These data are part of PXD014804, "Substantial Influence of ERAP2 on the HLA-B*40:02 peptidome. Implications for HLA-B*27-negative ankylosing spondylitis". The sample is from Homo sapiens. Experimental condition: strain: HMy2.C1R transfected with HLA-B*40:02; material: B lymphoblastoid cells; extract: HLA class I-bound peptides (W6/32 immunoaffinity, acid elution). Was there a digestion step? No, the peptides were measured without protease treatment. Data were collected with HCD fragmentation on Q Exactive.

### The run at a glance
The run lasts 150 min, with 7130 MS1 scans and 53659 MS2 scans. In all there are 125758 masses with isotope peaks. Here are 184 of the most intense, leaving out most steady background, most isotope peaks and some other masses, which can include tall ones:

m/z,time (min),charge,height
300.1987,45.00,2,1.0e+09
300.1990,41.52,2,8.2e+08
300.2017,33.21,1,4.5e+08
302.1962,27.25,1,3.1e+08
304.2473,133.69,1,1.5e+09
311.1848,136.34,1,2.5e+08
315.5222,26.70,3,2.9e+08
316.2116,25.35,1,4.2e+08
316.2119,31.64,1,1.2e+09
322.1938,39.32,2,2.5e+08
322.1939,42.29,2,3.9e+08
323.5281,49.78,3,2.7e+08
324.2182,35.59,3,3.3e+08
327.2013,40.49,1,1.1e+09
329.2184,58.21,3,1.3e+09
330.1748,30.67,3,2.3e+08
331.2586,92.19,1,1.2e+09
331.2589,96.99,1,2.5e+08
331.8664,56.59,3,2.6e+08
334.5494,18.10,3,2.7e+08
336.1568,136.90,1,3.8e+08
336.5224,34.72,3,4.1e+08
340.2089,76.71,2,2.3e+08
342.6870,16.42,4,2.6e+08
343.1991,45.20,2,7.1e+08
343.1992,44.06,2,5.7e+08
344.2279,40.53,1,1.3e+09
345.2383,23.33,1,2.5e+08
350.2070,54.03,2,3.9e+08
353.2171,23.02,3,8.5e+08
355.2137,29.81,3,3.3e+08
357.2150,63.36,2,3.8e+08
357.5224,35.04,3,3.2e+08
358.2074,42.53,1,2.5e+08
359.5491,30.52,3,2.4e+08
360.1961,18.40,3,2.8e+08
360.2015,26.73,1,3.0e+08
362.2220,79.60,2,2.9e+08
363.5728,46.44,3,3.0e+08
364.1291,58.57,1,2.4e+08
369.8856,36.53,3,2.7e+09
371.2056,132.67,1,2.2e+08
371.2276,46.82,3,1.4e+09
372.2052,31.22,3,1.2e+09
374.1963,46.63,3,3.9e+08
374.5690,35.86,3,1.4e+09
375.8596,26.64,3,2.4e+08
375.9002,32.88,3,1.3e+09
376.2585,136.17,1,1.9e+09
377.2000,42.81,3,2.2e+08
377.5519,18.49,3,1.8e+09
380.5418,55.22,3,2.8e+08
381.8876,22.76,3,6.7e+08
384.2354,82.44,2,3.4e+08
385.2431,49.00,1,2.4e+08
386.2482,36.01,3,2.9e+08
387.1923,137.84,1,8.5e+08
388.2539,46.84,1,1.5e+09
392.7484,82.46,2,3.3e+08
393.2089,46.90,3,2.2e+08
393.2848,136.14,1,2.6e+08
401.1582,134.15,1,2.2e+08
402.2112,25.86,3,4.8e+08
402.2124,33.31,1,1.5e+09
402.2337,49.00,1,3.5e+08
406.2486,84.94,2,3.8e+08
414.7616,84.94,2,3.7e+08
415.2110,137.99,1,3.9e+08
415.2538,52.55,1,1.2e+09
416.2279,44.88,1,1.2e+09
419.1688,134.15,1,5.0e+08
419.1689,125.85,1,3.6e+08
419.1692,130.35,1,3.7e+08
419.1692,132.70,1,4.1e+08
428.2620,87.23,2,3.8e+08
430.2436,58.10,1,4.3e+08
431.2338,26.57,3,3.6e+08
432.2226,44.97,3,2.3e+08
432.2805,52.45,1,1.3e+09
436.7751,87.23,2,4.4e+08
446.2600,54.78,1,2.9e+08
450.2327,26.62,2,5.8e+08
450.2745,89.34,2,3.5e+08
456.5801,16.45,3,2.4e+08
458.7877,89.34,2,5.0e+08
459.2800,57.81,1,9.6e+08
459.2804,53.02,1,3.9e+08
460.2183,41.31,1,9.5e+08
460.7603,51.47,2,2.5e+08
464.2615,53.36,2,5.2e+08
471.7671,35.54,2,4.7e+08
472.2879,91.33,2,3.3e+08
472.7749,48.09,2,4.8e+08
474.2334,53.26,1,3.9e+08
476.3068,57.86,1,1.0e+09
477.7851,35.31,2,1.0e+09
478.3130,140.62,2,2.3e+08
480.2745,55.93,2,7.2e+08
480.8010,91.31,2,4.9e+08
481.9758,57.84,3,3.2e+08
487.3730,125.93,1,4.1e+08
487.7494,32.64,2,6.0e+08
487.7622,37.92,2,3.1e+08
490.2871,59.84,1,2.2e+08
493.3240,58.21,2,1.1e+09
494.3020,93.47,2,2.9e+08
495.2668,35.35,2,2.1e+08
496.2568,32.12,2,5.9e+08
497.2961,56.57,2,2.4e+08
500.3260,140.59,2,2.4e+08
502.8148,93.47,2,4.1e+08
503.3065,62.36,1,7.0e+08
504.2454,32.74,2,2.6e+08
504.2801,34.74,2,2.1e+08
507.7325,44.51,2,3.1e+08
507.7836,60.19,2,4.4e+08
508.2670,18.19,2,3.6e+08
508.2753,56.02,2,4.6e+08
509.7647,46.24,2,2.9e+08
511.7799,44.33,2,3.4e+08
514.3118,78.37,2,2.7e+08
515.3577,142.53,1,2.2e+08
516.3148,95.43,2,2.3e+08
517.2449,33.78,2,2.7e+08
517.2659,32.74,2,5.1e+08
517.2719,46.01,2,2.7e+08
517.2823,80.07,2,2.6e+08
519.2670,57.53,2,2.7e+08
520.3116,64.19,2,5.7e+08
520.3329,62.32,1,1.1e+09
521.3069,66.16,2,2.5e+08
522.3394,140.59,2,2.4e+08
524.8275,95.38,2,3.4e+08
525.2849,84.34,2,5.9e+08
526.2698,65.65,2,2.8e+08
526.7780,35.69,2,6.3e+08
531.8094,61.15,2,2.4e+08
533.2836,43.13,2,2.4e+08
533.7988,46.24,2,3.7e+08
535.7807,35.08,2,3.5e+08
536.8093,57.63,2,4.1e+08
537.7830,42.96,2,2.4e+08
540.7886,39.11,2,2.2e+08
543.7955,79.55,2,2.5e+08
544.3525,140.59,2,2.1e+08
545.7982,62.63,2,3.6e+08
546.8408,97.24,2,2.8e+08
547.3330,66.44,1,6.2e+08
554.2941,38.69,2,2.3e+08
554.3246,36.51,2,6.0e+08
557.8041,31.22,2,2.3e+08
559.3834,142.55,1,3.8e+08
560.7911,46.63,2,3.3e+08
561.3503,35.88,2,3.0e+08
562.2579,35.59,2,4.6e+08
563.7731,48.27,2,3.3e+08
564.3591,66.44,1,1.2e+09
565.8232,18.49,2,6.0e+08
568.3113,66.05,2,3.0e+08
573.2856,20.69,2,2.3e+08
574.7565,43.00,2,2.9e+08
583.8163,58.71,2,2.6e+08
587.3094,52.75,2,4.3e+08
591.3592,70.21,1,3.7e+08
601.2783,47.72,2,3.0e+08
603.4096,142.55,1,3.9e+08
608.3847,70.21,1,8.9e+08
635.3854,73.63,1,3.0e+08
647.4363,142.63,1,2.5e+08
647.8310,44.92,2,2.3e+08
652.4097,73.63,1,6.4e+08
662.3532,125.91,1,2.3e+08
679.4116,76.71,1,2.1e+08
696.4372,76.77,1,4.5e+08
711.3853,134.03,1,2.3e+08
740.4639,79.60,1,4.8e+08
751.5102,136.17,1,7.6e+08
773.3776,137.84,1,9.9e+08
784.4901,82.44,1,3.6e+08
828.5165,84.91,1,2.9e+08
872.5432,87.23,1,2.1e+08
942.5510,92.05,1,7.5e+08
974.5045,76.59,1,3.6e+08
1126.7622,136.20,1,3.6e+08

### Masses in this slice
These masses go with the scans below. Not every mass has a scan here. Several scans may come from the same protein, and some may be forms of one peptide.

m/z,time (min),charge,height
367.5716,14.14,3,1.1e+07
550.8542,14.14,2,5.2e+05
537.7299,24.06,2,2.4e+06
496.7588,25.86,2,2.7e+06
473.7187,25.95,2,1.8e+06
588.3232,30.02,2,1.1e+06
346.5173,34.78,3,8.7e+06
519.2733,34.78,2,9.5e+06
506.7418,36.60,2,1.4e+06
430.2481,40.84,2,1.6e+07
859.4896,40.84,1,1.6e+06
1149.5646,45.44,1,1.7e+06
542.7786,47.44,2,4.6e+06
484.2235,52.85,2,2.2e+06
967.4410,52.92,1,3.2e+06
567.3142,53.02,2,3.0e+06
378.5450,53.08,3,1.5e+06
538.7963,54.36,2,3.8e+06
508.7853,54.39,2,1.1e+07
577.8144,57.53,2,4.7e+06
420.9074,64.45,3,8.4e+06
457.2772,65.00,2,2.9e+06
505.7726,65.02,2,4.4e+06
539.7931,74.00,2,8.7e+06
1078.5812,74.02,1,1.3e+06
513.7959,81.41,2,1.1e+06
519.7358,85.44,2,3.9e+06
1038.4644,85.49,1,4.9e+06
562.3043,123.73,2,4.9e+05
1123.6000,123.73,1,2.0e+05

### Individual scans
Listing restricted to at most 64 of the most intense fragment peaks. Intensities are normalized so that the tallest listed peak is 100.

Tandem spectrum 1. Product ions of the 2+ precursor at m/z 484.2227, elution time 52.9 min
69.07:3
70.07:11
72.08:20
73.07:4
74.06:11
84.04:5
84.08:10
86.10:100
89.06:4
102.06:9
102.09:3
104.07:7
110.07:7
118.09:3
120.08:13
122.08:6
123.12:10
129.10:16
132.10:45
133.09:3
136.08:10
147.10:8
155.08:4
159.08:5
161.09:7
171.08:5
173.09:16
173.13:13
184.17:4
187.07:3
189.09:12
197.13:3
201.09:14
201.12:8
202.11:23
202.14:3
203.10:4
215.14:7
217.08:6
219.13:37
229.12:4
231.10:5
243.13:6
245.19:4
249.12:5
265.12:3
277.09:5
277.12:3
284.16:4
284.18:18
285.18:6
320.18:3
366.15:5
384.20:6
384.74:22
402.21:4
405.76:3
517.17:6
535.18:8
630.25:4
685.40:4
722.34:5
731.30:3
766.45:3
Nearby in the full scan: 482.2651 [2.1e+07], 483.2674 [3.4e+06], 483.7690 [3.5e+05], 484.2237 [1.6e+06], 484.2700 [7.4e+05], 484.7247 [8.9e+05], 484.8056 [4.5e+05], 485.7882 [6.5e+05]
Best match: M[Oxidation]ENGSITSI
Confidence in the match: 99%
Marked peaks: 132.10 (y1 +I), 219.13 (y2 +S), 320.18 (y3 +T), 277.09 (b2 +M[Oxidation]E), 535.18 (b5 +NGS), 201.12 (y2-H2O), 517.17 (b5-H2O), 630.25 (b6-H2O), 731.30 (b7-H2O), 74.06 (T immonium), 84.04 (E-H2O immonium), 86.10 (L/I immonium), 102.06 (E immonium)

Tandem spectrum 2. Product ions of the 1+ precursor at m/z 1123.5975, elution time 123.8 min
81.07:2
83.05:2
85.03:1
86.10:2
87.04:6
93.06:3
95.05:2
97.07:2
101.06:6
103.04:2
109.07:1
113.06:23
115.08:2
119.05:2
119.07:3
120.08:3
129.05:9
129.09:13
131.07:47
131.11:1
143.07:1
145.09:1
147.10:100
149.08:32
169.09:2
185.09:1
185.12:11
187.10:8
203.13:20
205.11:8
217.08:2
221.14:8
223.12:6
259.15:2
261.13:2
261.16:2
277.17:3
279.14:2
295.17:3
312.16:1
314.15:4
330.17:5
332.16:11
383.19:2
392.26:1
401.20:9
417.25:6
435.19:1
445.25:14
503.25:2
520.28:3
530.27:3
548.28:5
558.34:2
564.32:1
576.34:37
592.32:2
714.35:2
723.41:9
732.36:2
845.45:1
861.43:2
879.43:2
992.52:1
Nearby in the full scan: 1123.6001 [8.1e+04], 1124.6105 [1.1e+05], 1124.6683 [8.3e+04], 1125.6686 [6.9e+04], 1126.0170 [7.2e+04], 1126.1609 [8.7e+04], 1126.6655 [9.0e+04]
Best match: SELAFPSFLL
Confidence in the match: 90%
Marked peaks: 392.26 (y3 +FLL), 576.34 (y5 +PS), 723.41 (y6 +F), 217.08 (b2 +SE), 330.17 (b3 +L), 401.20 (b4 +A), 548.28 (b5 +F), 732.36 (b7 +PS), 879.43 (b8 +F), 992.52 (b9 +L), 558.34 (y5-H2O), 530.27 (b5-H2O), 714.35 (b7-H2O), 520.28 (a5), 86.10 (L/I immonium), 120.08 (F immonium)

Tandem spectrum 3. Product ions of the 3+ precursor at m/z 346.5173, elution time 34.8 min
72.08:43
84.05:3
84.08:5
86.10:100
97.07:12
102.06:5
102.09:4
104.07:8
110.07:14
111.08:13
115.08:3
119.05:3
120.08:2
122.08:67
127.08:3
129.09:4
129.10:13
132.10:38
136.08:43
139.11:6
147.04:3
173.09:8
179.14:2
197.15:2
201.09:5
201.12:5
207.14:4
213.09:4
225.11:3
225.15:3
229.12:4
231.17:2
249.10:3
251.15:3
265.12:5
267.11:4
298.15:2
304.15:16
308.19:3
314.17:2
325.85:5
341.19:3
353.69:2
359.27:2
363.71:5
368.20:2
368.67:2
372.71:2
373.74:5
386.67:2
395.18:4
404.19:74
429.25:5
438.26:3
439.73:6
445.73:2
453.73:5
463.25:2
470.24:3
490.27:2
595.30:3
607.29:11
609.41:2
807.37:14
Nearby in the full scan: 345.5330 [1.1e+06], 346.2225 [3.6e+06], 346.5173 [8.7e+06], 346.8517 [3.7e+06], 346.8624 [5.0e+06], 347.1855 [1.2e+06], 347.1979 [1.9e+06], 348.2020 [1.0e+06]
Best match: AEHRTPDVL
Confidence in the match: 95%
Marked peaks: 132.10 (y1 +L), 231.17 (y2 +V), 201.09 (b2 +AE), 595.30 (b5 +HRT), 298.15 (b5^2+), 807.37 (b7 +PD), 404.19 (b7^2+), 453.73 (b8^2+ +V), 395.18 (b7-H2O^2+), 173.09 (a2), 213.09 (int PD), 249.10 (int EH-H2O), 267.11 (int EH), 470.24 (int RTPD), 72.08 (V immonium), 84.05 (E-H2O immonium), 86.10 (L/I immonium), 102.06 (E immonium), 110.07 (H immonium)

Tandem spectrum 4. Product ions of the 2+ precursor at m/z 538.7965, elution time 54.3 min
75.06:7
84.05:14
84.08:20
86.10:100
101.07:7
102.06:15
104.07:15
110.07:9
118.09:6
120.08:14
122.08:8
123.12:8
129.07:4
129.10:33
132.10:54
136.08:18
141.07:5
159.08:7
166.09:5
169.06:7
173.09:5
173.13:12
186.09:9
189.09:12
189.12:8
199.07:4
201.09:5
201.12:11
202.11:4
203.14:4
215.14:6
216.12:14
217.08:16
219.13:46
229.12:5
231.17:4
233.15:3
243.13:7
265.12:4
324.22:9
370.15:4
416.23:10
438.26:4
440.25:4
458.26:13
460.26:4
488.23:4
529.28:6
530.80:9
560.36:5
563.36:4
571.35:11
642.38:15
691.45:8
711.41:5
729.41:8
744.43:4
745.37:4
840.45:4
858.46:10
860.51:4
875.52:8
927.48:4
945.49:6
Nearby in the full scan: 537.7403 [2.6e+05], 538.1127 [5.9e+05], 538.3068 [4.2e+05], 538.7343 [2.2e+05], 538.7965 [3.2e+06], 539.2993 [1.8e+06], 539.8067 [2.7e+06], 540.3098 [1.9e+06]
Best match: SEKILASESI
Confidence in the match: 99%
Marked peaks: 132.10 (y1 +I), 219.13 (y2 +S), 860.51 (y8), 217.08 (b2 +SE), 458.26 (b4 +KI), 571.35 (b5 +L), 642.38 (b6 +A), 729.41 (b7 +S), 858.46 (b8 +E), 945.49 (b9 +S), 201.12 (y2-H2O), 488.23 (y5-H2O), 199.07 (b2-H2O), 440.25 (b4-H2O), 711.41 (b7-H2O), 840.45 (b8-H2O), 927.48 (b9-H2O), 189.09 (a2), 141.07 (int AS-H2O), 159.08 (int AS), 84.05 (E-H2O immonium), 84.08 (K-NH3 immonium), 86.10 (L/I immonium), 102.06 (E immonium)

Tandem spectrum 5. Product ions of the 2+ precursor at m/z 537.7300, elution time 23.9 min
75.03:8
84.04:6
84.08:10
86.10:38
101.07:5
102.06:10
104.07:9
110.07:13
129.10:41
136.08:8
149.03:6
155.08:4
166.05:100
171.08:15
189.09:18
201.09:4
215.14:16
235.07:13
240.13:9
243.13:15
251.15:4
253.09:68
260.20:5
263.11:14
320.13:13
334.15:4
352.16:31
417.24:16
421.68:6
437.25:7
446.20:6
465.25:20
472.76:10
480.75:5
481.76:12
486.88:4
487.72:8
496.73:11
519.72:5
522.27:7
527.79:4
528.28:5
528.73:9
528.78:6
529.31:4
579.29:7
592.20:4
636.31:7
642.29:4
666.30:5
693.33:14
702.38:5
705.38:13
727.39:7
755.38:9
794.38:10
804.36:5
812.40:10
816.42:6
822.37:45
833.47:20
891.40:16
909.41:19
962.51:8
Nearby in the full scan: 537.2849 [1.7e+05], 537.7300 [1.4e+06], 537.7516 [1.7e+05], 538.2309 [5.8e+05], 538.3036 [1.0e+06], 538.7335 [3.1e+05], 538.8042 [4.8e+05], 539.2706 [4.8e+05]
Best match: VDHLGGGGESM[Oxidation]
Confidence in the match: 99%
Marked peaks: 166.05 (y1 +M[Oxidation]), 253.09 (y2 +S), 352.16 (b3 +VDH), 465.25 (b4 +L), 522.27 (b5 +G), 579.29 (b6 +G), 636.31 (b7 +G), 693.33 (b8 +G), 822.37 (b9 +E), 909.41 (b10 +S), 189.09 (y2-CH4SO), 235.07 (y2-H2O), 592.20 (y7-H2O), 421.68 (y9-H2O^2+), 334.15 (b3-H2O), 804.36 (b9-H2O), 891.40 (b10-H2O), 446.20 (b10-H2O^2+), 437.25 (a4), 794.38 (a9), 528.73 (parent-H2O^2+), 251.15 (int HL), 84.04 (E-H2O immonium), 86.10 (L/I immonium), 102.06 (E immonium), 110.07 (H immonium)
Further peaks fit a co-eluting peptide: IEKSTQEKL, 2+, precursor 538.30. Ions: 243.13 (b2), 260.20 (y2), 705.38 (y6), 816.42 (b7), 833.47 (y7), 962.51 (y8)

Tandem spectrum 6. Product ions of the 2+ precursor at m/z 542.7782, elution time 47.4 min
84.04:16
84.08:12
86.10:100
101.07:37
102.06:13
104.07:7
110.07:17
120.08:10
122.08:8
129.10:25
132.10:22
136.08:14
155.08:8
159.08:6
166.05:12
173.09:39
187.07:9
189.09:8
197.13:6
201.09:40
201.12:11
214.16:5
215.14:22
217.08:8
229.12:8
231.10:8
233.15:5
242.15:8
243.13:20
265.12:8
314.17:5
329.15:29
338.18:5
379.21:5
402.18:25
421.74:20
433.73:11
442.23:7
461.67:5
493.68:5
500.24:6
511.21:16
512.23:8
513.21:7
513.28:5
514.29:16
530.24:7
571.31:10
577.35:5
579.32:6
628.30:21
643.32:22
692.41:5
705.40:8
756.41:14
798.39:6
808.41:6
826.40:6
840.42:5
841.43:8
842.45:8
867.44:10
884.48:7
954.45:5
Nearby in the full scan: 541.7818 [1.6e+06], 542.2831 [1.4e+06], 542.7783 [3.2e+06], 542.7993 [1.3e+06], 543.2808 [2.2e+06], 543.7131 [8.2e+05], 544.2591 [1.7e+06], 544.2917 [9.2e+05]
Best match: AEQILQHM[Oxidation]V
Confidence in the match: 99%
Marked peaks: 265.12 (y2 +M[Oxidation]V), 402.18 (y3 +H), 530.24 (y4 +Q), 643.32 (y5 +L), 756.41 (y6 +I), 201.09 (b2 +AE), 329.15 (b3 +Q), 442.23 (b4 +I), 201.12 (y2-CH4SO), 512.23 (y4-H2O), 513.21 (y4-NH3), 579.32 (y5-CH4SO), 867.44 (y7-NH3), 173.09 (a2), 379.21 (int LQH), 84.04 (E-H2O immonium), 86.10 (L/I immonium), 101.07 (Q immonium), 102.06 (E immonium), 110.07 (H immonium)

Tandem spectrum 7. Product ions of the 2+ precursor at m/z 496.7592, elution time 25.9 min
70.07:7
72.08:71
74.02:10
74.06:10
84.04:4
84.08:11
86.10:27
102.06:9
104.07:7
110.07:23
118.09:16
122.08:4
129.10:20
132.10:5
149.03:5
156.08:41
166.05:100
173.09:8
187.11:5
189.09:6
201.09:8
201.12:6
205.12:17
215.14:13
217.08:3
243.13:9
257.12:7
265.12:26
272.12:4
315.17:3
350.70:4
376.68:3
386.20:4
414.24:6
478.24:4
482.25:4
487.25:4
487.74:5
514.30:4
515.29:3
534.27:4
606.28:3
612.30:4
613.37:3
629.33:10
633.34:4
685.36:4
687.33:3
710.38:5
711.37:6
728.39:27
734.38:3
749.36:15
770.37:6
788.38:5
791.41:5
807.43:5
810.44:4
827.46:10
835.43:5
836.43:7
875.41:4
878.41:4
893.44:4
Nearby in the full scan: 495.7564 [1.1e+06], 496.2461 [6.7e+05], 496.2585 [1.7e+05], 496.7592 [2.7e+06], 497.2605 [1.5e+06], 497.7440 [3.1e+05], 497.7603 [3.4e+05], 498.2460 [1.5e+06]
Best match: VDKATNVVM[Oxidation]
Confidence in the match: 99%
Marked peaks: 166.05 (y1 +M[Oxidation]), 265.12 (y2 +V), 893.44 (y8), 414.24 (b4), 515.29 (b5 +T), 629.33 (b6 +N), 315.17 (b6^2+), 728.39 (b7 +V), 827.46 (b8 +V), 102.06 (y1-CH4SO), 201.12 (y2-CH4SO), 612.30 (b6-NH3), 710.38 (b7-H2O), 711.37 (b7-NH3), 810.44 (b8-NH3), 187.11 (a2), 173.09 (int AT), 386.20 (int ATNV), 72.08 (V immonium), 74.06 (T immonium), 84.08 (K-NH3 immonium)
Further peaks fit a co-eluting peptide: RDVYVTTH, 2+, precursor 495.75. Ions: 156.08 (y1), 257.12 (y2), 534.27 (b4), 633.34 (b5), 734.38 (b6), 835.43 (b7)

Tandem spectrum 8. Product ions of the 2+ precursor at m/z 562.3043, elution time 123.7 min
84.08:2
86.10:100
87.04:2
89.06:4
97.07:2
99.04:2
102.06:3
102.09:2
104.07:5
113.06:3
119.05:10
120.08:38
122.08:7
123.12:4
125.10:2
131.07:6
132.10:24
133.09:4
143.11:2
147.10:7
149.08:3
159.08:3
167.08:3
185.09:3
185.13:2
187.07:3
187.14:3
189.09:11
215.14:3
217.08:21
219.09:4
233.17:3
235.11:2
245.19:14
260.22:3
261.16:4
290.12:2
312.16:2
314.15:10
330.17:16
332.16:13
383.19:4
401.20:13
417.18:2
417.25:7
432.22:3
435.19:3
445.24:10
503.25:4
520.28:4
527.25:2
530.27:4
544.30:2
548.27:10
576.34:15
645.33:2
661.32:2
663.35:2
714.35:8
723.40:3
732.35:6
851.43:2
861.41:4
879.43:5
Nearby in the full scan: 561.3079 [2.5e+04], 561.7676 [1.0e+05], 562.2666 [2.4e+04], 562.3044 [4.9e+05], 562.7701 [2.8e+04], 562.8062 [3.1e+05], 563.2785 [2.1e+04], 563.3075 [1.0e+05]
Same neutral mass as scan 2, in a different charge state and at about the same time. Recurring here: scan 2's b2, b3, b4, b5, b7, b8, y5 and y6.
Best match: SELAFPSFLL
Confidence in the match: 99%
Marked peaks: 132.10 (y1 +L), 245.19 (y2 +L), 576.34 (y5 +PSF), 723.40 (y6 +F), 217.08 (b2 +SE), 330.17 (b3 +L), 401.20 (b4 +A), 548.27 (b5 +F), 732.35 (b7 +PS), 879.43 (b8 +F), 312.16 (b3-H2O), 383.19 (b4-H2O), 530.27 (b5-H2O), 714.35 (b7-H2O), 861.41 (b8-H2O), 189.09 (a2), 520.28 (a5), 851.43 (a8), 167.08 (int PS-H2O), 185.09 (int PS), 185.13 (int LA), 233.17 (int FL-CO), 235.11 (int SF), 261.16 (int FL), 314.15 (int FPS-H2O), 332.16 (int FPS), 445.24 (int PSFL), 86.10 (L/I immonium), 102.06 (E immonium), 120.08 (F immonium)

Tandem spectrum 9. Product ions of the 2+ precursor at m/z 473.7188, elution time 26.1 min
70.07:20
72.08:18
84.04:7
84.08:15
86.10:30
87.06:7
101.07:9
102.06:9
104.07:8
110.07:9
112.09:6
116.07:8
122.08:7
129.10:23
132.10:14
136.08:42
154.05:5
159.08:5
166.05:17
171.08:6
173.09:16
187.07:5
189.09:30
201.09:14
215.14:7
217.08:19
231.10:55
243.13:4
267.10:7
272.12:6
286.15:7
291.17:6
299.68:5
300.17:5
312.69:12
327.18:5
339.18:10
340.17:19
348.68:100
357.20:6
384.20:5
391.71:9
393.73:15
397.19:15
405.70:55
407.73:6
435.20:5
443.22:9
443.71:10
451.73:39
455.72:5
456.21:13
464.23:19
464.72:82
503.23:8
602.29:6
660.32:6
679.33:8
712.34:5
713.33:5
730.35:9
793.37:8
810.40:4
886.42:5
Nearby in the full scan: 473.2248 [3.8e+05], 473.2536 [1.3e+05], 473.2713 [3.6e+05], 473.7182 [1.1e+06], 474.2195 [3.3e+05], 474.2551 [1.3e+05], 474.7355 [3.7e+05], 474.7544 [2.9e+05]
Best match: SEQVHVTM[Oxidation]
Confidence in the match: 90%
Marked peaks: 166.05 (y1 +M[Oxidation]), 267.10 (y2 +T), 503.23 (y4 +HV), 602.29 (y5 +V), 730.35 (y6 +Q), 217.08 (b2 +SE), 712.34 (y6-H2O), 713.33 (y6-NH3), 189.09 (a2), 72.08 (V immonium), 84.04 (E-H2O immonium), 101.07 (Q immonium), 102.06 (E immonium), 110.07 (H immonium)

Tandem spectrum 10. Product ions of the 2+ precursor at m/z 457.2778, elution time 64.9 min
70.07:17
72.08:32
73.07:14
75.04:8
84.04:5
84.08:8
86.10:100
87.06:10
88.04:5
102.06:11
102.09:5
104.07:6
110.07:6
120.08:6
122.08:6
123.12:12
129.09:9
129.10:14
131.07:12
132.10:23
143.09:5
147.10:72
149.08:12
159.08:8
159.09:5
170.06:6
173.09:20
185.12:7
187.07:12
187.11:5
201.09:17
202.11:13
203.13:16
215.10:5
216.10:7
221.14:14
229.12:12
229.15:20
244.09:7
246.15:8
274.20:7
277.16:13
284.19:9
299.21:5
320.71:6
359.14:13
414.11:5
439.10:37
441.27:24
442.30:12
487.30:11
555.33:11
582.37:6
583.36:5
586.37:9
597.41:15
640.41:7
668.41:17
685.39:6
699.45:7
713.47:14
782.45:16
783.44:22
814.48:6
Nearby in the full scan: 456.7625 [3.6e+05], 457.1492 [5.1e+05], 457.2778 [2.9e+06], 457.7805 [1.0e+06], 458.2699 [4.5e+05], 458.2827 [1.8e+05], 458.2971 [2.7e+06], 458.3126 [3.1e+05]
Best match: VEVRAINL
Confidence in the match: 80%
Alternative assignments: VDLVQARL (10%)
Marked peaks, assuming the first: 132.10 (y1 +L), 246.15 (y2 +N), 586.37 (y5 +RAI), 814.48 (y7 +EV), 229.12 (b2 +VE), 555.33 (b5 +VRA), 668.41 (b6 +I), 782.45 (b7 +N), 640.41 (a6), 72.08 (V immonium), 84.04 (E-H2O immonium), 86.10 (L/I immonium), 87.06 (N immonium), 102.06 (E immonium)

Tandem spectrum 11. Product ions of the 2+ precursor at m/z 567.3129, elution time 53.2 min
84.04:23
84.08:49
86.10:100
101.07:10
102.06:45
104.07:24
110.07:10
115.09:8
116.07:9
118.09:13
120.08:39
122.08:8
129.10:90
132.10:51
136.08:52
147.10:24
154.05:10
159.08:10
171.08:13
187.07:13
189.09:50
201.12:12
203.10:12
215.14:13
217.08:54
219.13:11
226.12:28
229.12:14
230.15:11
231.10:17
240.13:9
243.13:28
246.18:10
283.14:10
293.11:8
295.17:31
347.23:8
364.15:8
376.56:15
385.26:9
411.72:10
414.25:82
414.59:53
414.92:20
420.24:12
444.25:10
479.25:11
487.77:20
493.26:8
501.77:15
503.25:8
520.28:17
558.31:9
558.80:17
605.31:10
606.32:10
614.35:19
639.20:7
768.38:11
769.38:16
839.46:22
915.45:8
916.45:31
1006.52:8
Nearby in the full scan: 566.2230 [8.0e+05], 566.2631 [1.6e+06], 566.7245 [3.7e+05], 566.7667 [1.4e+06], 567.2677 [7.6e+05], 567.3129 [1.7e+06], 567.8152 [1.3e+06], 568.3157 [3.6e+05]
Best match: KDKELPQYL
Confidence in the match: 90%
Marked peaks: 132.10 (y1 +L), 295.17 (y2 +Y), 520.28 (y4 +PQ), 614.35 (b5), 839.46 (b7 +PQ), 420.24 (b7^2+), 501.77 (b8^2+ +Y), 503.25 (y4-NH3), 226.12 (b2-H2O), 411.72 (b7-NH3^2+), 493.26 (b8-NH3^2+), 558.31 (parent-H2O^2+), 558.80 (parent-NH3^2+), 84.04 (E-H2O immonium), 84.08 (K-NH3 immonium), 86.10 (L/I immonium), 101.07 (Q immonium), 102.06 (E immonium), 136.08 (Y immonium)
Further peaks fit a co-eluting peptide: SEFYEETKV, 2+, precursor 566.26. Ions: 118.09 (y1), 217.08 (b2), 246.18 (y2), 347.23 (y3), 364.15 (b3), 605.31 (y5), 768.38 (y6), 915.45 (y7)

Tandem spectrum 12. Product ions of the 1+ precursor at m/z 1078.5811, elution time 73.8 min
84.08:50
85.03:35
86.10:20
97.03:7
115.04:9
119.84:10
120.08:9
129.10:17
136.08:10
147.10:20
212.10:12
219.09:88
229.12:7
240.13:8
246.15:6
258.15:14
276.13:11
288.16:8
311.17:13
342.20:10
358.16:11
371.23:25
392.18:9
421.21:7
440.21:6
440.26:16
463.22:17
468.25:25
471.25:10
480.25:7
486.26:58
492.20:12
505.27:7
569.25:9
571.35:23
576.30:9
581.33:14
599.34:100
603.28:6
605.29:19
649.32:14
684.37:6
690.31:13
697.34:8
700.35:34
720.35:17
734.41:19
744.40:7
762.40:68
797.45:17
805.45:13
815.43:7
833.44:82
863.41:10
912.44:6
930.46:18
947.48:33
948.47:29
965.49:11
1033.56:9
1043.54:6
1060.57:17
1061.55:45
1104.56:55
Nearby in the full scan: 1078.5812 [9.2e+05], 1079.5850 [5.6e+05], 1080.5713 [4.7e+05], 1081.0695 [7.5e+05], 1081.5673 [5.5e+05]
Best match: KEIDIYANL
Confidence in the match: 99%
Marked peaks: 246.15 (y2 +NL), 480.25 (y4 +YA), 258.15 (b2 +KE), 371.23 (b3 +I), 486.26 (b4 +D), 599.34 (b5 +I), 762.40 (b6 +Y), 833.44 (b7 +A), 947.48 (b8 +N), 463.22 (y4-NH3), 576.30 (y5-NH3), 468.25 (b4-H2O), 581.33 (b5-H2O), 744.40 (b6-H2O), 815.43 (b7-H2O), 930.46 (b8-NH3), 571.35 (a5), 734.41 (a6), 805.45 (a7), 1060.57 (parent-H2O), 1061.55 (parent-NH3), 229.12 (int ID), 342.20 (int IDI), 358.16 (int EID), 392.18 (int DIY), 471.25 (int EIDI), 505.27 (int IDIY), 84.08 (K-NH3 immonium), 86.10 (L/I immonium), 136.08 (Y immonium)

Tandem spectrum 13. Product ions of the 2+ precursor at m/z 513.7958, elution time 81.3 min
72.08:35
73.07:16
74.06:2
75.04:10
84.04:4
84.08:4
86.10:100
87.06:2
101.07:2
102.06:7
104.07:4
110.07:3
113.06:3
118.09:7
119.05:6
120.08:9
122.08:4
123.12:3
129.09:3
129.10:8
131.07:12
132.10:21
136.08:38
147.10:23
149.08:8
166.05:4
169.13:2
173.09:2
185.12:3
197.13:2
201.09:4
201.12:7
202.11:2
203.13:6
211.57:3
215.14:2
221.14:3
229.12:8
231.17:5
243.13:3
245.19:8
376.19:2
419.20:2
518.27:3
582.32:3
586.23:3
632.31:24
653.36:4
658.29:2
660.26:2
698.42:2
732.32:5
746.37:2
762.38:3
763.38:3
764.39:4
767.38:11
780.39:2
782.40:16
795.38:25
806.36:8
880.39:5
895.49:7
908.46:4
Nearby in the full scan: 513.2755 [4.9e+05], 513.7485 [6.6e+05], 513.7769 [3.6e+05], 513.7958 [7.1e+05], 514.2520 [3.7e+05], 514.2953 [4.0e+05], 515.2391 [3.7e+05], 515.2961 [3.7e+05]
Best match: KEGPGLAELL
Confidence in the match: 90%
Marked peaks: 132.10 (y1 +L), 245.19 (y2 +L), 582.32 (b6), 653.36 (b7 +A), 782.40 (b8 +E), 895.49 (b9 +L), 764.39 (b8-H2O), 84.04 (E-H2O immonium), 84.08 (K-NH3 immonium), 86.10 (L/I immonium), 102.06 (E immonium)

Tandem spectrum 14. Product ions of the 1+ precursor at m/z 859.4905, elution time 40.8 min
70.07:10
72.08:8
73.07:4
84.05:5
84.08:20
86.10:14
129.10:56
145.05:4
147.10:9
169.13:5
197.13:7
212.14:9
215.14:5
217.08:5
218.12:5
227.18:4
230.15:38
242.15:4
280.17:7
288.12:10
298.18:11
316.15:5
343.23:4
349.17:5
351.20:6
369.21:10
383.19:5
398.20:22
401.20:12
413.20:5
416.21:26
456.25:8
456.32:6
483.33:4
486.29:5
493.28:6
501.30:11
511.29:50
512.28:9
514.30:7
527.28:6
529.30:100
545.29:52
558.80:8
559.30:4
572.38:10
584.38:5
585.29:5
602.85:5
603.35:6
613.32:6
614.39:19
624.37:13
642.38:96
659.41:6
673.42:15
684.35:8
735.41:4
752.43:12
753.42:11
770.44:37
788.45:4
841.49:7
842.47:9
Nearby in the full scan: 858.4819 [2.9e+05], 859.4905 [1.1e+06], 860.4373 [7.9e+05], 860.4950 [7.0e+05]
Best match: GETKLLQA
Confidence in the match: 99%
Marked peaks: 218.12 (y2 +QA), 572.38 (y5 +KLL), 673.42 (y6 +T), 288.12 (b3 +GET), 416.21 (b4 +K), 529.30 (b5 +L), 642.38 (b6 +L), 770.44 (b7 +Q), 398.20 (b4-H2O), 511.29 (b5-H2O), 624.37 (b6-H2O), 752.43 (b7-H2O), 753.42 (b7-NH3), 501.30 (a5), 614.39 (a6), 841.49 (parent-H2O), 212.14 (int TK-H2O), 227.18 (int LL), 230.15 (int TK), 242.15 (int LQ), 343.23 (int TKL), 456.32 (int TKLL), 483.33 (int KLLQ), 84.05 (E-H2O immonium), 84.08 (K-NH3 immonium), 86.10 (L/I immonium)

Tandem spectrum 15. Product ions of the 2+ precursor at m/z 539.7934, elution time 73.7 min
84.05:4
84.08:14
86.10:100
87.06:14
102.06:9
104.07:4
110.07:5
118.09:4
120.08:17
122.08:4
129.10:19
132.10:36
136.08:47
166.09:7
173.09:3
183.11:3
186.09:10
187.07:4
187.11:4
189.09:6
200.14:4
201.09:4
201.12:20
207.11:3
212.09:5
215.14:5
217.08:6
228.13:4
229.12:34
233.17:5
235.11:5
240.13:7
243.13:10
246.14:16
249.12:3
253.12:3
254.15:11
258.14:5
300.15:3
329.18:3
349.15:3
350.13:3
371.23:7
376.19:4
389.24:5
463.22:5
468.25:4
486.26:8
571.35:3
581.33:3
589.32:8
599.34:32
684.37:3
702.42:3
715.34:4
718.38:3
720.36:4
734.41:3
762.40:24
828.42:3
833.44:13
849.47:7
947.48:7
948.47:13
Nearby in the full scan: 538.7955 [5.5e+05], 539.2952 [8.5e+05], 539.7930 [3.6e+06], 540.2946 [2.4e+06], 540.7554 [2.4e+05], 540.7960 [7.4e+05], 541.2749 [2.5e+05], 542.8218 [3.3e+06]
Same neutral mass as scan 12, in a different charge state and at about the same time. Recurring here: that scan's b2, b3, b4, b5, b6, b7, b8 and y2.
Best match: KEIDIYANL
Confidence in the match: 99%
Marked peaks: 132.10 (y1 +L), 246.14 (y2 +N), 258.14 (b2 +KE), 371.23 (b3 +I), 486.26 (b4 +D), 599.34 (b5 +I), 762.40 (b6 +Y), 833.44 (b7 +A), 947.48 (b8 +N), 228.13 (y2-H2O), 229.12 (y2-NH3), 300.15 (y3-NH3), 463.22 (y4-NH3), 240.13 (b2-H2O), 468.25 (b4-H2O), 581.33 (b5-H2O), 734.41 (a6), 186.09 (int AN), 207.11 (int YA-CO), 215.14 (int EI-CO), 235.11 (int YA), 243.13 (int EI), 349.15 (int YAN), 84.05 (E-H2O immonium), 84.08 (K-NH3 immonium), 86.10 (L/I immonium), 87.06 (N immonium), 102.06 (E immonium), 136.08 (Y immonium)

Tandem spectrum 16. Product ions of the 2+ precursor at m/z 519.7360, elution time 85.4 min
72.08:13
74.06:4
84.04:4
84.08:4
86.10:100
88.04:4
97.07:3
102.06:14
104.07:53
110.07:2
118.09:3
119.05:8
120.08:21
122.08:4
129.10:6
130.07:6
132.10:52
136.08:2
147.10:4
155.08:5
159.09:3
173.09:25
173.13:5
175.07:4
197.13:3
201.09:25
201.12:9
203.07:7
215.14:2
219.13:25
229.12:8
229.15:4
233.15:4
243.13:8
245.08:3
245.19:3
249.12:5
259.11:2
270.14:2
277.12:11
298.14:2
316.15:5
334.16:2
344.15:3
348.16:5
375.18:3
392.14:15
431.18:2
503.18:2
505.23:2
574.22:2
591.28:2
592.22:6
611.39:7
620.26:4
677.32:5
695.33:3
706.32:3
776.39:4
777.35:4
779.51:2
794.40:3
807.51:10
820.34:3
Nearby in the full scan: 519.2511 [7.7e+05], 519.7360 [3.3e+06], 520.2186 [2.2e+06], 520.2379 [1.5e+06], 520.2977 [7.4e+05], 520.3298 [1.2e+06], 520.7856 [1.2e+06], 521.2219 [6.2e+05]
Best match: AEFEDLDSL
Confidence in the match: 99%
Marked peaks: 132.10 (y1 +L), 219.13 (y2 +S), 334.16 (y3 +D), 201.09 (b2 +AE), 348.16 (b3 +F), 592.22 (b5 +ED), 820.34 (b7 +LD), 201.12 (y2-H2O), 316.15 (y3-H2O), 574.22 (b5-H2O), 173.09 (a2), 175.07 (int DS-CO), 203.07 (int DS), 229.12 (int DL), 245.08 (int ED), 249.12 (int EF-CO), 259.11 (int EF-H2O), 277.12 (int EF), 344.15 (int DLD), 392.14 (int FED), 505.23 (int FEDL), 84.04 (E-H2O immonium), 86.10 (L/I immonium), 88.04 (D immonium), 102.06 (E immonium), 120.08 (F immonium)

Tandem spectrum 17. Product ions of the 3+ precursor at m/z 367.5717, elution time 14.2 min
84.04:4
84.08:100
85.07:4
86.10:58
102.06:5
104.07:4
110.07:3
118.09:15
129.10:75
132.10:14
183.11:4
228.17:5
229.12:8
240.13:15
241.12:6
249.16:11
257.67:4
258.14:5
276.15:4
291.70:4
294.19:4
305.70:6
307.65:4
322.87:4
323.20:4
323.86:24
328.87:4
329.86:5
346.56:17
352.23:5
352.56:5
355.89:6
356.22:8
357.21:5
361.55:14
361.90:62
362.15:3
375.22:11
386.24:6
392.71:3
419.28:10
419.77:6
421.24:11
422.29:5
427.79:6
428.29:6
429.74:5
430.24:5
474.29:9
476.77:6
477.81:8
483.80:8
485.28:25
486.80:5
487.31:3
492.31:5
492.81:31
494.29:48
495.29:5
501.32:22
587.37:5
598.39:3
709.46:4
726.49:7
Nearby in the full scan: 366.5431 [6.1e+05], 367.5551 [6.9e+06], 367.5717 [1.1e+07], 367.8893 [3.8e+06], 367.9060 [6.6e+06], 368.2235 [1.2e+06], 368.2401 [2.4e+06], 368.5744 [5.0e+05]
Best match: KEKKLVKEV
Confidence in the match: 99%
Marked peaks: 118.09 (y1 +V), 375.22 (y3 +KE), 474.29 (y4 +V), 587.37 (y5 +L), 294.19 (y5^2+), 422.29 (y7^2+ +KK), 486.80 (y8^2+ +E), 258.14 (b2 +KE), 386.24 (b3 +K), 257.67 (b4^2+ +K), 726.49 (b6 +LV), 427.79 (b7^2+ +K), 492.31 (b8^2+ +E), 229.12 (y2-H2O), 357.21 (y3-H2O), 477.81 (y8-H2O^2+), 240.13 (b2-H2O), 241.12 (b2-NH3), 249.16 (b4-NH3^2+), 305.70 (b5-NH3^2+), 709.46 (b6-NH3), 419.28 (b7-NH3^2+), 483.80 (b8-NH3^2+), 361.90 (parent-NH3^3+), 84.04 (E-H2O immonium), 84.08 (K-NH3 immonium), 86.10 (L/I immonium), 102.06 (E immonium)

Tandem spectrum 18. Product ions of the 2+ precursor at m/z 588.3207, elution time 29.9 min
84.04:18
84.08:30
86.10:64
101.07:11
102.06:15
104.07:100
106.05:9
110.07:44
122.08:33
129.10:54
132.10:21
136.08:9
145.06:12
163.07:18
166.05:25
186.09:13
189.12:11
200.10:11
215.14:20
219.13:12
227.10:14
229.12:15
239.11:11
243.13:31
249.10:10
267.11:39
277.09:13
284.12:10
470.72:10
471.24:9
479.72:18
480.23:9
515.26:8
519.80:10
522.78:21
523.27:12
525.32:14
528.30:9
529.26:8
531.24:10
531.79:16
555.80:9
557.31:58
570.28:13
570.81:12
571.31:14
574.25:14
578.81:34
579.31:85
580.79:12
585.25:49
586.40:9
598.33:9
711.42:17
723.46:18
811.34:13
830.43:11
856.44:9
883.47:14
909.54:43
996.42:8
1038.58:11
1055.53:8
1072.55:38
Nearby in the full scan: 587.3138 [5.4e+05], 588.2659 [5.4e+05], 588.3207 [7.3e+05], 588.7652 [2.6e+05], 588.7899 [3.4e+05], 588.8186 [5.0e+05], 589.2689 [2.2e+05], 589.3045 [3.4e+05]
Best match: HEWHKRVAL
Confidence in the match: 90%
Marked peaks: 132.10 (y1 +L), 586.40 (y5), 723.46 (y6 +H), 909.54 (y7 +W), 1038.58 (y8 +E), 519.80 (y8^2+), 267.11 (b2 +HE), 522.78 (b8^2+), 249.10 (b2-H2O), 856.44 (b6-H2O), 239.11 (a2), 84.04 (E-H2O immonium), 84.08 (K-NH3 immonium), 86.10 (L/I immonium), 102.06 (E immonium), 110.07 (H immonium)

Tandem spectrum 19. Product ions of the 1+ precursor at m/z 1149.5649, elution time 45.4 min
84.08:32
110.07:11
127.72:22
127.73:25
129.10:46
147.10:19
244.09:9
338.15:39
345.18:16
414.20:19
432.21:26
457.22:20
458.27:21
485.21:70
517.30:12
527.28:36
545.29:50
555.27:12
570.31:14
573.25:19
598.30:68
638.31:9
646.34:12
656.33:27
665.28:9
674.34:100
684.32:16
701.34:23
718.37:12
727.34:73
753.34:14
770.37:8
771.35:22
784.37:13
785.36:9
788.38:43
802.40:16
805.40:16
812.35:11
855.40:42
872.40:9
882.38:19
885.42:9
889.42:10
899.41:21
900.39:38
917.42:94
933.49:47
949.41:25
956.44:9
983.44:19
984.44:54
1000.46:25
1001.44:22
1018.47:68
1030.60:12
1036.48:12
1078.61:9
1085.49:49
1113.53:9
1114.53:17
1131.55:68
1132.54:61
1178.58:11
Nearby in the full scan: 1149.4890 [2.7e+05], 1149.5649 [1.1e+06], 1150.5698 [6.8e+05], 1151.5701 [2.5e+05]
Best match: SEKSLENETL
Confidence in the match: 99%
Marked peaks: 718.37 (y6), 805.40 (y7 +S), 933.49 (y8 +K), 345.18 (b3 +SEK), 432.21 (b4 +S), 545.29 (b5 +L), 674.34 (b6 +E), 788.38 (b7 +N), 917.42 (b8 +E), 1018.47 (b9 +T), 701.34 (y6-NH3), 527.28 (b5-H2O), 656.33 (b6-H2O), 770.37 (b7-H2O), 771.35 (b7-NH3), 899.41 (b8-H2O), 900.39 (b8-NH3), 1000.46 (b9-H2O), 1001.44 (b9-NH3), 517.30 (a5), 646.34 (a6), 1131.55 (parent-H2O), 1132.54 (parent-NH3), 244.09 (int EN), 84.08 (K-NH3 immonium)

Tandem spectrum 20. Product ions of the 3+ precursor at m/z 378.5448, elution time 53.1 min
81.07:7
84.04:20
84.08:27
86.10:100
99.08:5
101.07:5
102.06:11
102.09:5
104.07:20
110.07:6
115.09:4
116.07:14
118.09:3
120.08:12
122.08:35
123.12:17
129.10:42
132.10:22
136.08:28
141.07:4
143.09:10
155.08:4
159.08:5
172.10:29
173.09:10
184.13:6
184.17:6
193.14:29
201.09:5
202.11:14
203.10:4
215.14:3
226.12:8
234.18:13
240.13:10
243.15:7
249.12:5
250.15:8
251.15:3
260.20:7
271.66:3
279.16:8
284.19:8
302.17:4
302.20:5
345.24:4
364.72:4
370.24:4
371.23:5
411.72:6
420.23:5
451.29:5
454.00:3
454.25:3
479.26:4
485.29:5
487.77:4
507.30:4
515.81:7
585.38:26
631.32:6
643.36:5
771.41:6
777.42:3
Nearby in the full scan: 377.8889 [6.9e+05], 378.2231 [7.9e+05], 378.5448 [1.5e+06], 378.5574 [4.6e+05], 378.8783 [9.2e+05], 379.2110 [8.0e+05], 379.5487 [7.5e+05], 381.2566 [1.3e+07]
Best match: KDKELPQYL
Confidence in the match: 80%
Marked peaks: 132.10 (y1 +L), 420.23 (b7^2+), 226.12 (b2-H2O), 411.72 (b7-NH3^2+), 371.23 (int KEL), 84.04 (E-H2O immonium), 84.08 (K-NH3 immonium), 86.10 (L/I immonium), 101.07 (Q immonium), 102.06 (E immonium), 136.08 (Y immonium)

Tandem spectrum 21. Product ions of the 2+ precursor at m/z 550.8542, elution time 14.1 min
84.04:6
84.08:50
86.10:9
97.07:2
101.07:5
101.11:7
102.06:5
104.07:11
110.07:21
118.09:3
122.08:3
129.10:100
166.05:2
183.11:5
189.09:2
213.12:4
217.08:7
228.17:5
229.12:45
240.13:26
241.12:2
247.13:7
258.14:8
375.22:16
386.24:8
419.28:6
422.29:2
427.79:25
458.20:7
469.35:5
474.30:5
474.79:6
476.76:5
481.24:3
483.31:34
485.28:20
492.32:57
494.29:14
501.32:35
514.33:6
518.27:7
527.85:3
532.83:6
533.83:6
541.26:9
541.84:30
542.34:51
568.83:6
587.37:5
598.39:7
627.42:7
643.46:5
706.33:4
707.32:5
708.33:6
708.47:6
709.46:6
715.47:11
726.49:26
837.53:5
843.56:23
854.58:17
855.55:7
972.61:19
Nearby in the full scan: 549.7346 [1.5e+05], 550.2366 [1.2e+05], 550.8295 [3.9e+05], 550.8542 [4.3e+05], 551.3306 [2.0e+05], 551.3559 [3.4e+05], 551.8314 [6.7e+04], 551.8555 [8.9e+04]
Same neutral mass as scan 17, at another charge and at about the same time. The peaks in common include scan 17's b6, b7^2+, b8^2+, y1, y3, y4, y5 and y7^2+.
Best match: KEKKLVKEV
Confidence in the match: 99%
Marked peaks: 118.09 (y1 +V), 247.13 (y2 +E), 375.22 (y3 +K), 474.30 (y4 +V), 587.37 (y5 +L), 715.47 (y6 +K), 843.56 (y7 +K), 422.29 (y7^2+), 972.61 (y8 +E), 258.14 (b2 +KE), 386.24 (b3 +K), 514.33 (b4 +K), 627.42 (b5 +L), 726.49 (b6 +V), 854.58 (b7 +K), 427.79 (b7^2+), 492.32 (b8^2+ +E), 229.12 (y2-H2O), 240.13 (b2-H2O), 241.12 (b2-NH3), 708.47 (b6-H2O), 709.46 (b6-NH3), 419.28 (b7-NH3^2+), 483.31 (b8-H2O^2+), 101.11 (a1), 542.34 (parent-NH3^2+), 228.17 (int VK), 469.35 (int KKLV), 84.04 (E-H2O immonium), 84.08 (K-NH3 immonium), 86.10 (L/I immonium), 102.06 (E immonium)

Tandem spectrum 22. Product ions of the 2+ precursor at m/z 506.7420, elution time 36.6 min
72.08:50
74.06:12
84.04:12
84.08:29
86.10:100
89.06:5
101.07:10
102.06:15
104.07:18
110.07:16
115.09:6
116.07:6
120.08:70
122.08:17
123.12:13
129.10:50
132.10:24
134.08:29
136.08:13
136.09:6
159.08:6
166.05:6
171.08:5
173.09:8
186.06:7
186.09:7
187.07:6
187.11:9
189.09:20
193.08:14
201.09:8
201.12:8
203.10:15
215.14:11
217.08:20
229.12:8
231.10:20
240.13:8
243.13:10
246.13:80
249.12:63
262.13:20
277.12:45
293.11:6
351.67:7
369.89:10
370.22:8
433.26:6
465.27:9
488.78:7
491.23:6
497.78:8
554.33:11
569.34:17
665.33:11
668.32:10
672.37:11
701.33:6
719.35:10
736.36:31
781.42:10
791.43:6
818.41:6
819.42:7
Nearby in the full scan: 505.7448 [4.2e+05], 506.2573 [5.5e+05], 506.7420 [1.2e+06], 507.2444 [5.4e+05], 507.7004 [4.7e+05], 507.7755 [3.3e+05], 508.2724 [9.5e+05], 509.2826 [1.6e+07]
Best match: FEAGSM[Oxidation]KNL
Confidence in the match: 90%
Marked peaks: 132.10 (y1 +L), 665.33 (y6), 736.36 (y7 +A), 277.12 (b2 +FE), 229.12 (y2-NH3), 672.37 (y7-CH4SO), 719.35 (y7-NH3), 249.12 (a2), 84.04 (E-H2O immonium), 84.08 (K-NH3 immonium), 86.10 (L/I immonium), 102.06 (E immonium), 120.08 (F immonium)

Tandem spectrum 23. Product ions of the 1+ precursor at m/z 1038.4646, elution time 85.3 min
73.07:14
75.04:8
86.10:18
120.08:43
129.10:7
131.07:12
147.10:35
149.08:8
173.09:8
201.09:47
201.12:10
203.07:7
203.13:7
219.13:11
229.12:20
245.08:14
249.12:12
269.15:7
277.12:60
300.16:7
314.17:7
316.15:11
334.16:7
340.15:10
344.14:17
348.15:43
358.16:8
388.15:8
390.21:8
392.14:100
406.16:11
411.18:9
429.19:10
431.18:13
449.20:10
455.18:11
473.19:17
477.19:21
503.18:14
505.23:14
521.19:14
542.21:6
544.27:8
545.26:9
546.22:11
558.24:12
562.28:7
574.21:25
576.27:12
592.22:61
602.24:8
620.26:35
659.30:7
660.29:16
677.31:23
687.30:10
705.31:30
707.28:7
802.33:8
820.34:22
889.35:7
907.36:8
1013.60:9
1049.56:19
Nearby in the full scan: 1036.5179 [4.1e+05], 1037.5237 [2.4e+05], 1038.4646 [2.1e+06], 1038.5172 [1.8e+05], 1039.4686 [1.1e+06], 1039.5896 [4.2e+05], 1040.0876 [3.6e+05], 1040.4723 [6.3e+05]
Same neutral mass as scan 16, at another charge and at about the same time. Shared peaks include that scan's b2, b3, b5, b7, y2 and y3.
Best match: AEFEDLDSL
Confidence in the match: 99%
Marked peaks: 219.13 (y2 +SL), 334.16 (y3 +D), 562.28 (y5 +DL), 201.09 (b2 +AE), 348.15 (b3 +F), 477.19 (b4 +E), 592.22 (b5 +D), 705.31 (b6 +L), 820.34 (b7 +D), 907.36 (b8 +S), 201.12 (y2-H2O), 316.15 (y3-H2O), 544.27 (y5-H2O), 574.21 (b5-H2O), 687.30 (b6-H2O), 802.33 (b7-H2O), 889.35 (b8-H2O), 173.09 (a2), 449.20 (a4), 677.31 (a6), 340.15 (int EDL-H2O), 344.14 (int DLD), 358.16 (int EDL), 388.15 (int EFE-H2O), 392.14 (int FED), 406.16 (int EFE), 431.18 (int DLDS), 473.19 (int EDLD), 505.23 (int FEDL), 521.19 (int EFED), 86.10 (L/I immonium), 120.08 (F immonium)

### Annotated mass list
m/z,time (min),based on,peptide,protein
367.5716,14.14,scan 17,KEKKLVKEV,ETFB
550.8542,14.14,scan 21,KEKKLVKEV,ETFB
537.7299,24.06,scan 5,VDHLGGGGESM[Oxidation],TNRC6A
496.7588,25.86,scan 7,VDKATNVVM[Oxidation],CLINT1
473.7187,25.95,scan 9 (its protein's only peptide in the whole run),SEQVHVTM[Oxidation],TOPORS (rests on one peptide)
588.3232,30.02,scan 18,HEWHKRVAL,XAB2
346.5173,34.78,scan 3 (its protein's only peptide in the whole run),AEHRTPDVL,STIP1 (rests on one peptide)
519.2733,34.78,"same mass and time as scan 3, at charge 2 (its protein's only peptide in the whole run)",AEHRTPDVL,STIP1 (rests on one peptide)
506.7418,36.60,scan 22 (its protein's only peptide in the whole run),FEAGSM[Oxidation]KNL,NEK1 (rests on one peptide)
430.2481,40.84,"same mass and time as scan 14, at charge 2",GETKLLQA,CIITA
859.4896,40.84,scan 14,GETKLLQA,CIITA
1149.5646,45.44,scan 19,SEKSLENETL,EIF4B
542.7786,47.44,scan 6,AEQILQHM[Oxidation]V,ARIH1
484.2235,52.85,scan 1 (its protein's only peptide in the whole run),M[Oxidation]ENGSITSI,EIF2B3 (rests on one peptide)
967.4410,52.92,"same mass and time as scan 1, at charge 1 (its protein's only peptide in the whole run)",M[Oxidation]ENGSITSI,EIF2B3 (rests on one peptide)
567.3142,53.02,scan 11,KDKELPQYL,CIITA
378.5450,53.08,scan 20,KDKELPQYL (uncertain),"CIITA, if the peptide is right"
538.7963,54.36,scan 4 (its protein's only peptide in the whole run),SEKILASESI,ECD (rests on one peptide)
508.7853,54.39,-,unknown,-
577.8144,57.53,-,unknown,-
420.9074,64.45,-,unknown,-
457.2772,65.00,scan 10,VEVRAINL (uncertain),-
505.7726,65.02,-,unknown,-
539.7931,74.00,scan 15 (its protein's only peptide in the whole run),KEIDIYANL,C16orf87 (rests on one peptide)
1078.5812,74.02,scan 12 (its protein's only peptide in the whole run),KEIDIYANL,C16orf87 (rests on one peptide)
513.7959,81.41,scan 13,KEGPGLAELL,VPS51
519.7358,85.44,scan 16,AEFEDLDSL,EIF4B
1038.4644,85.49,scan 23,AEFEDLDSL,EIF4B
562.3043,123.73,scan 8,SELAFPSFLL,CIITA
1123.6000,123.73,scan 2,SELAFPSFLL,CIITA

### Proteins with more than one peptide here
- Scans 2, 8, 11 and 14: 3 peptides of MHC class II transactivator (CIITA, P33076). These scans cover residues 704-713, 729-737 and 903-910 of its 1130 residues. Scan 20 may belong here too.
- Scans 16, 19 and 23: 2 peptides of Eukaryotic translation initiation factor 4B (EIF4B, P23588). These scans cover residues 142-150 and 442-451 of its 611 residues.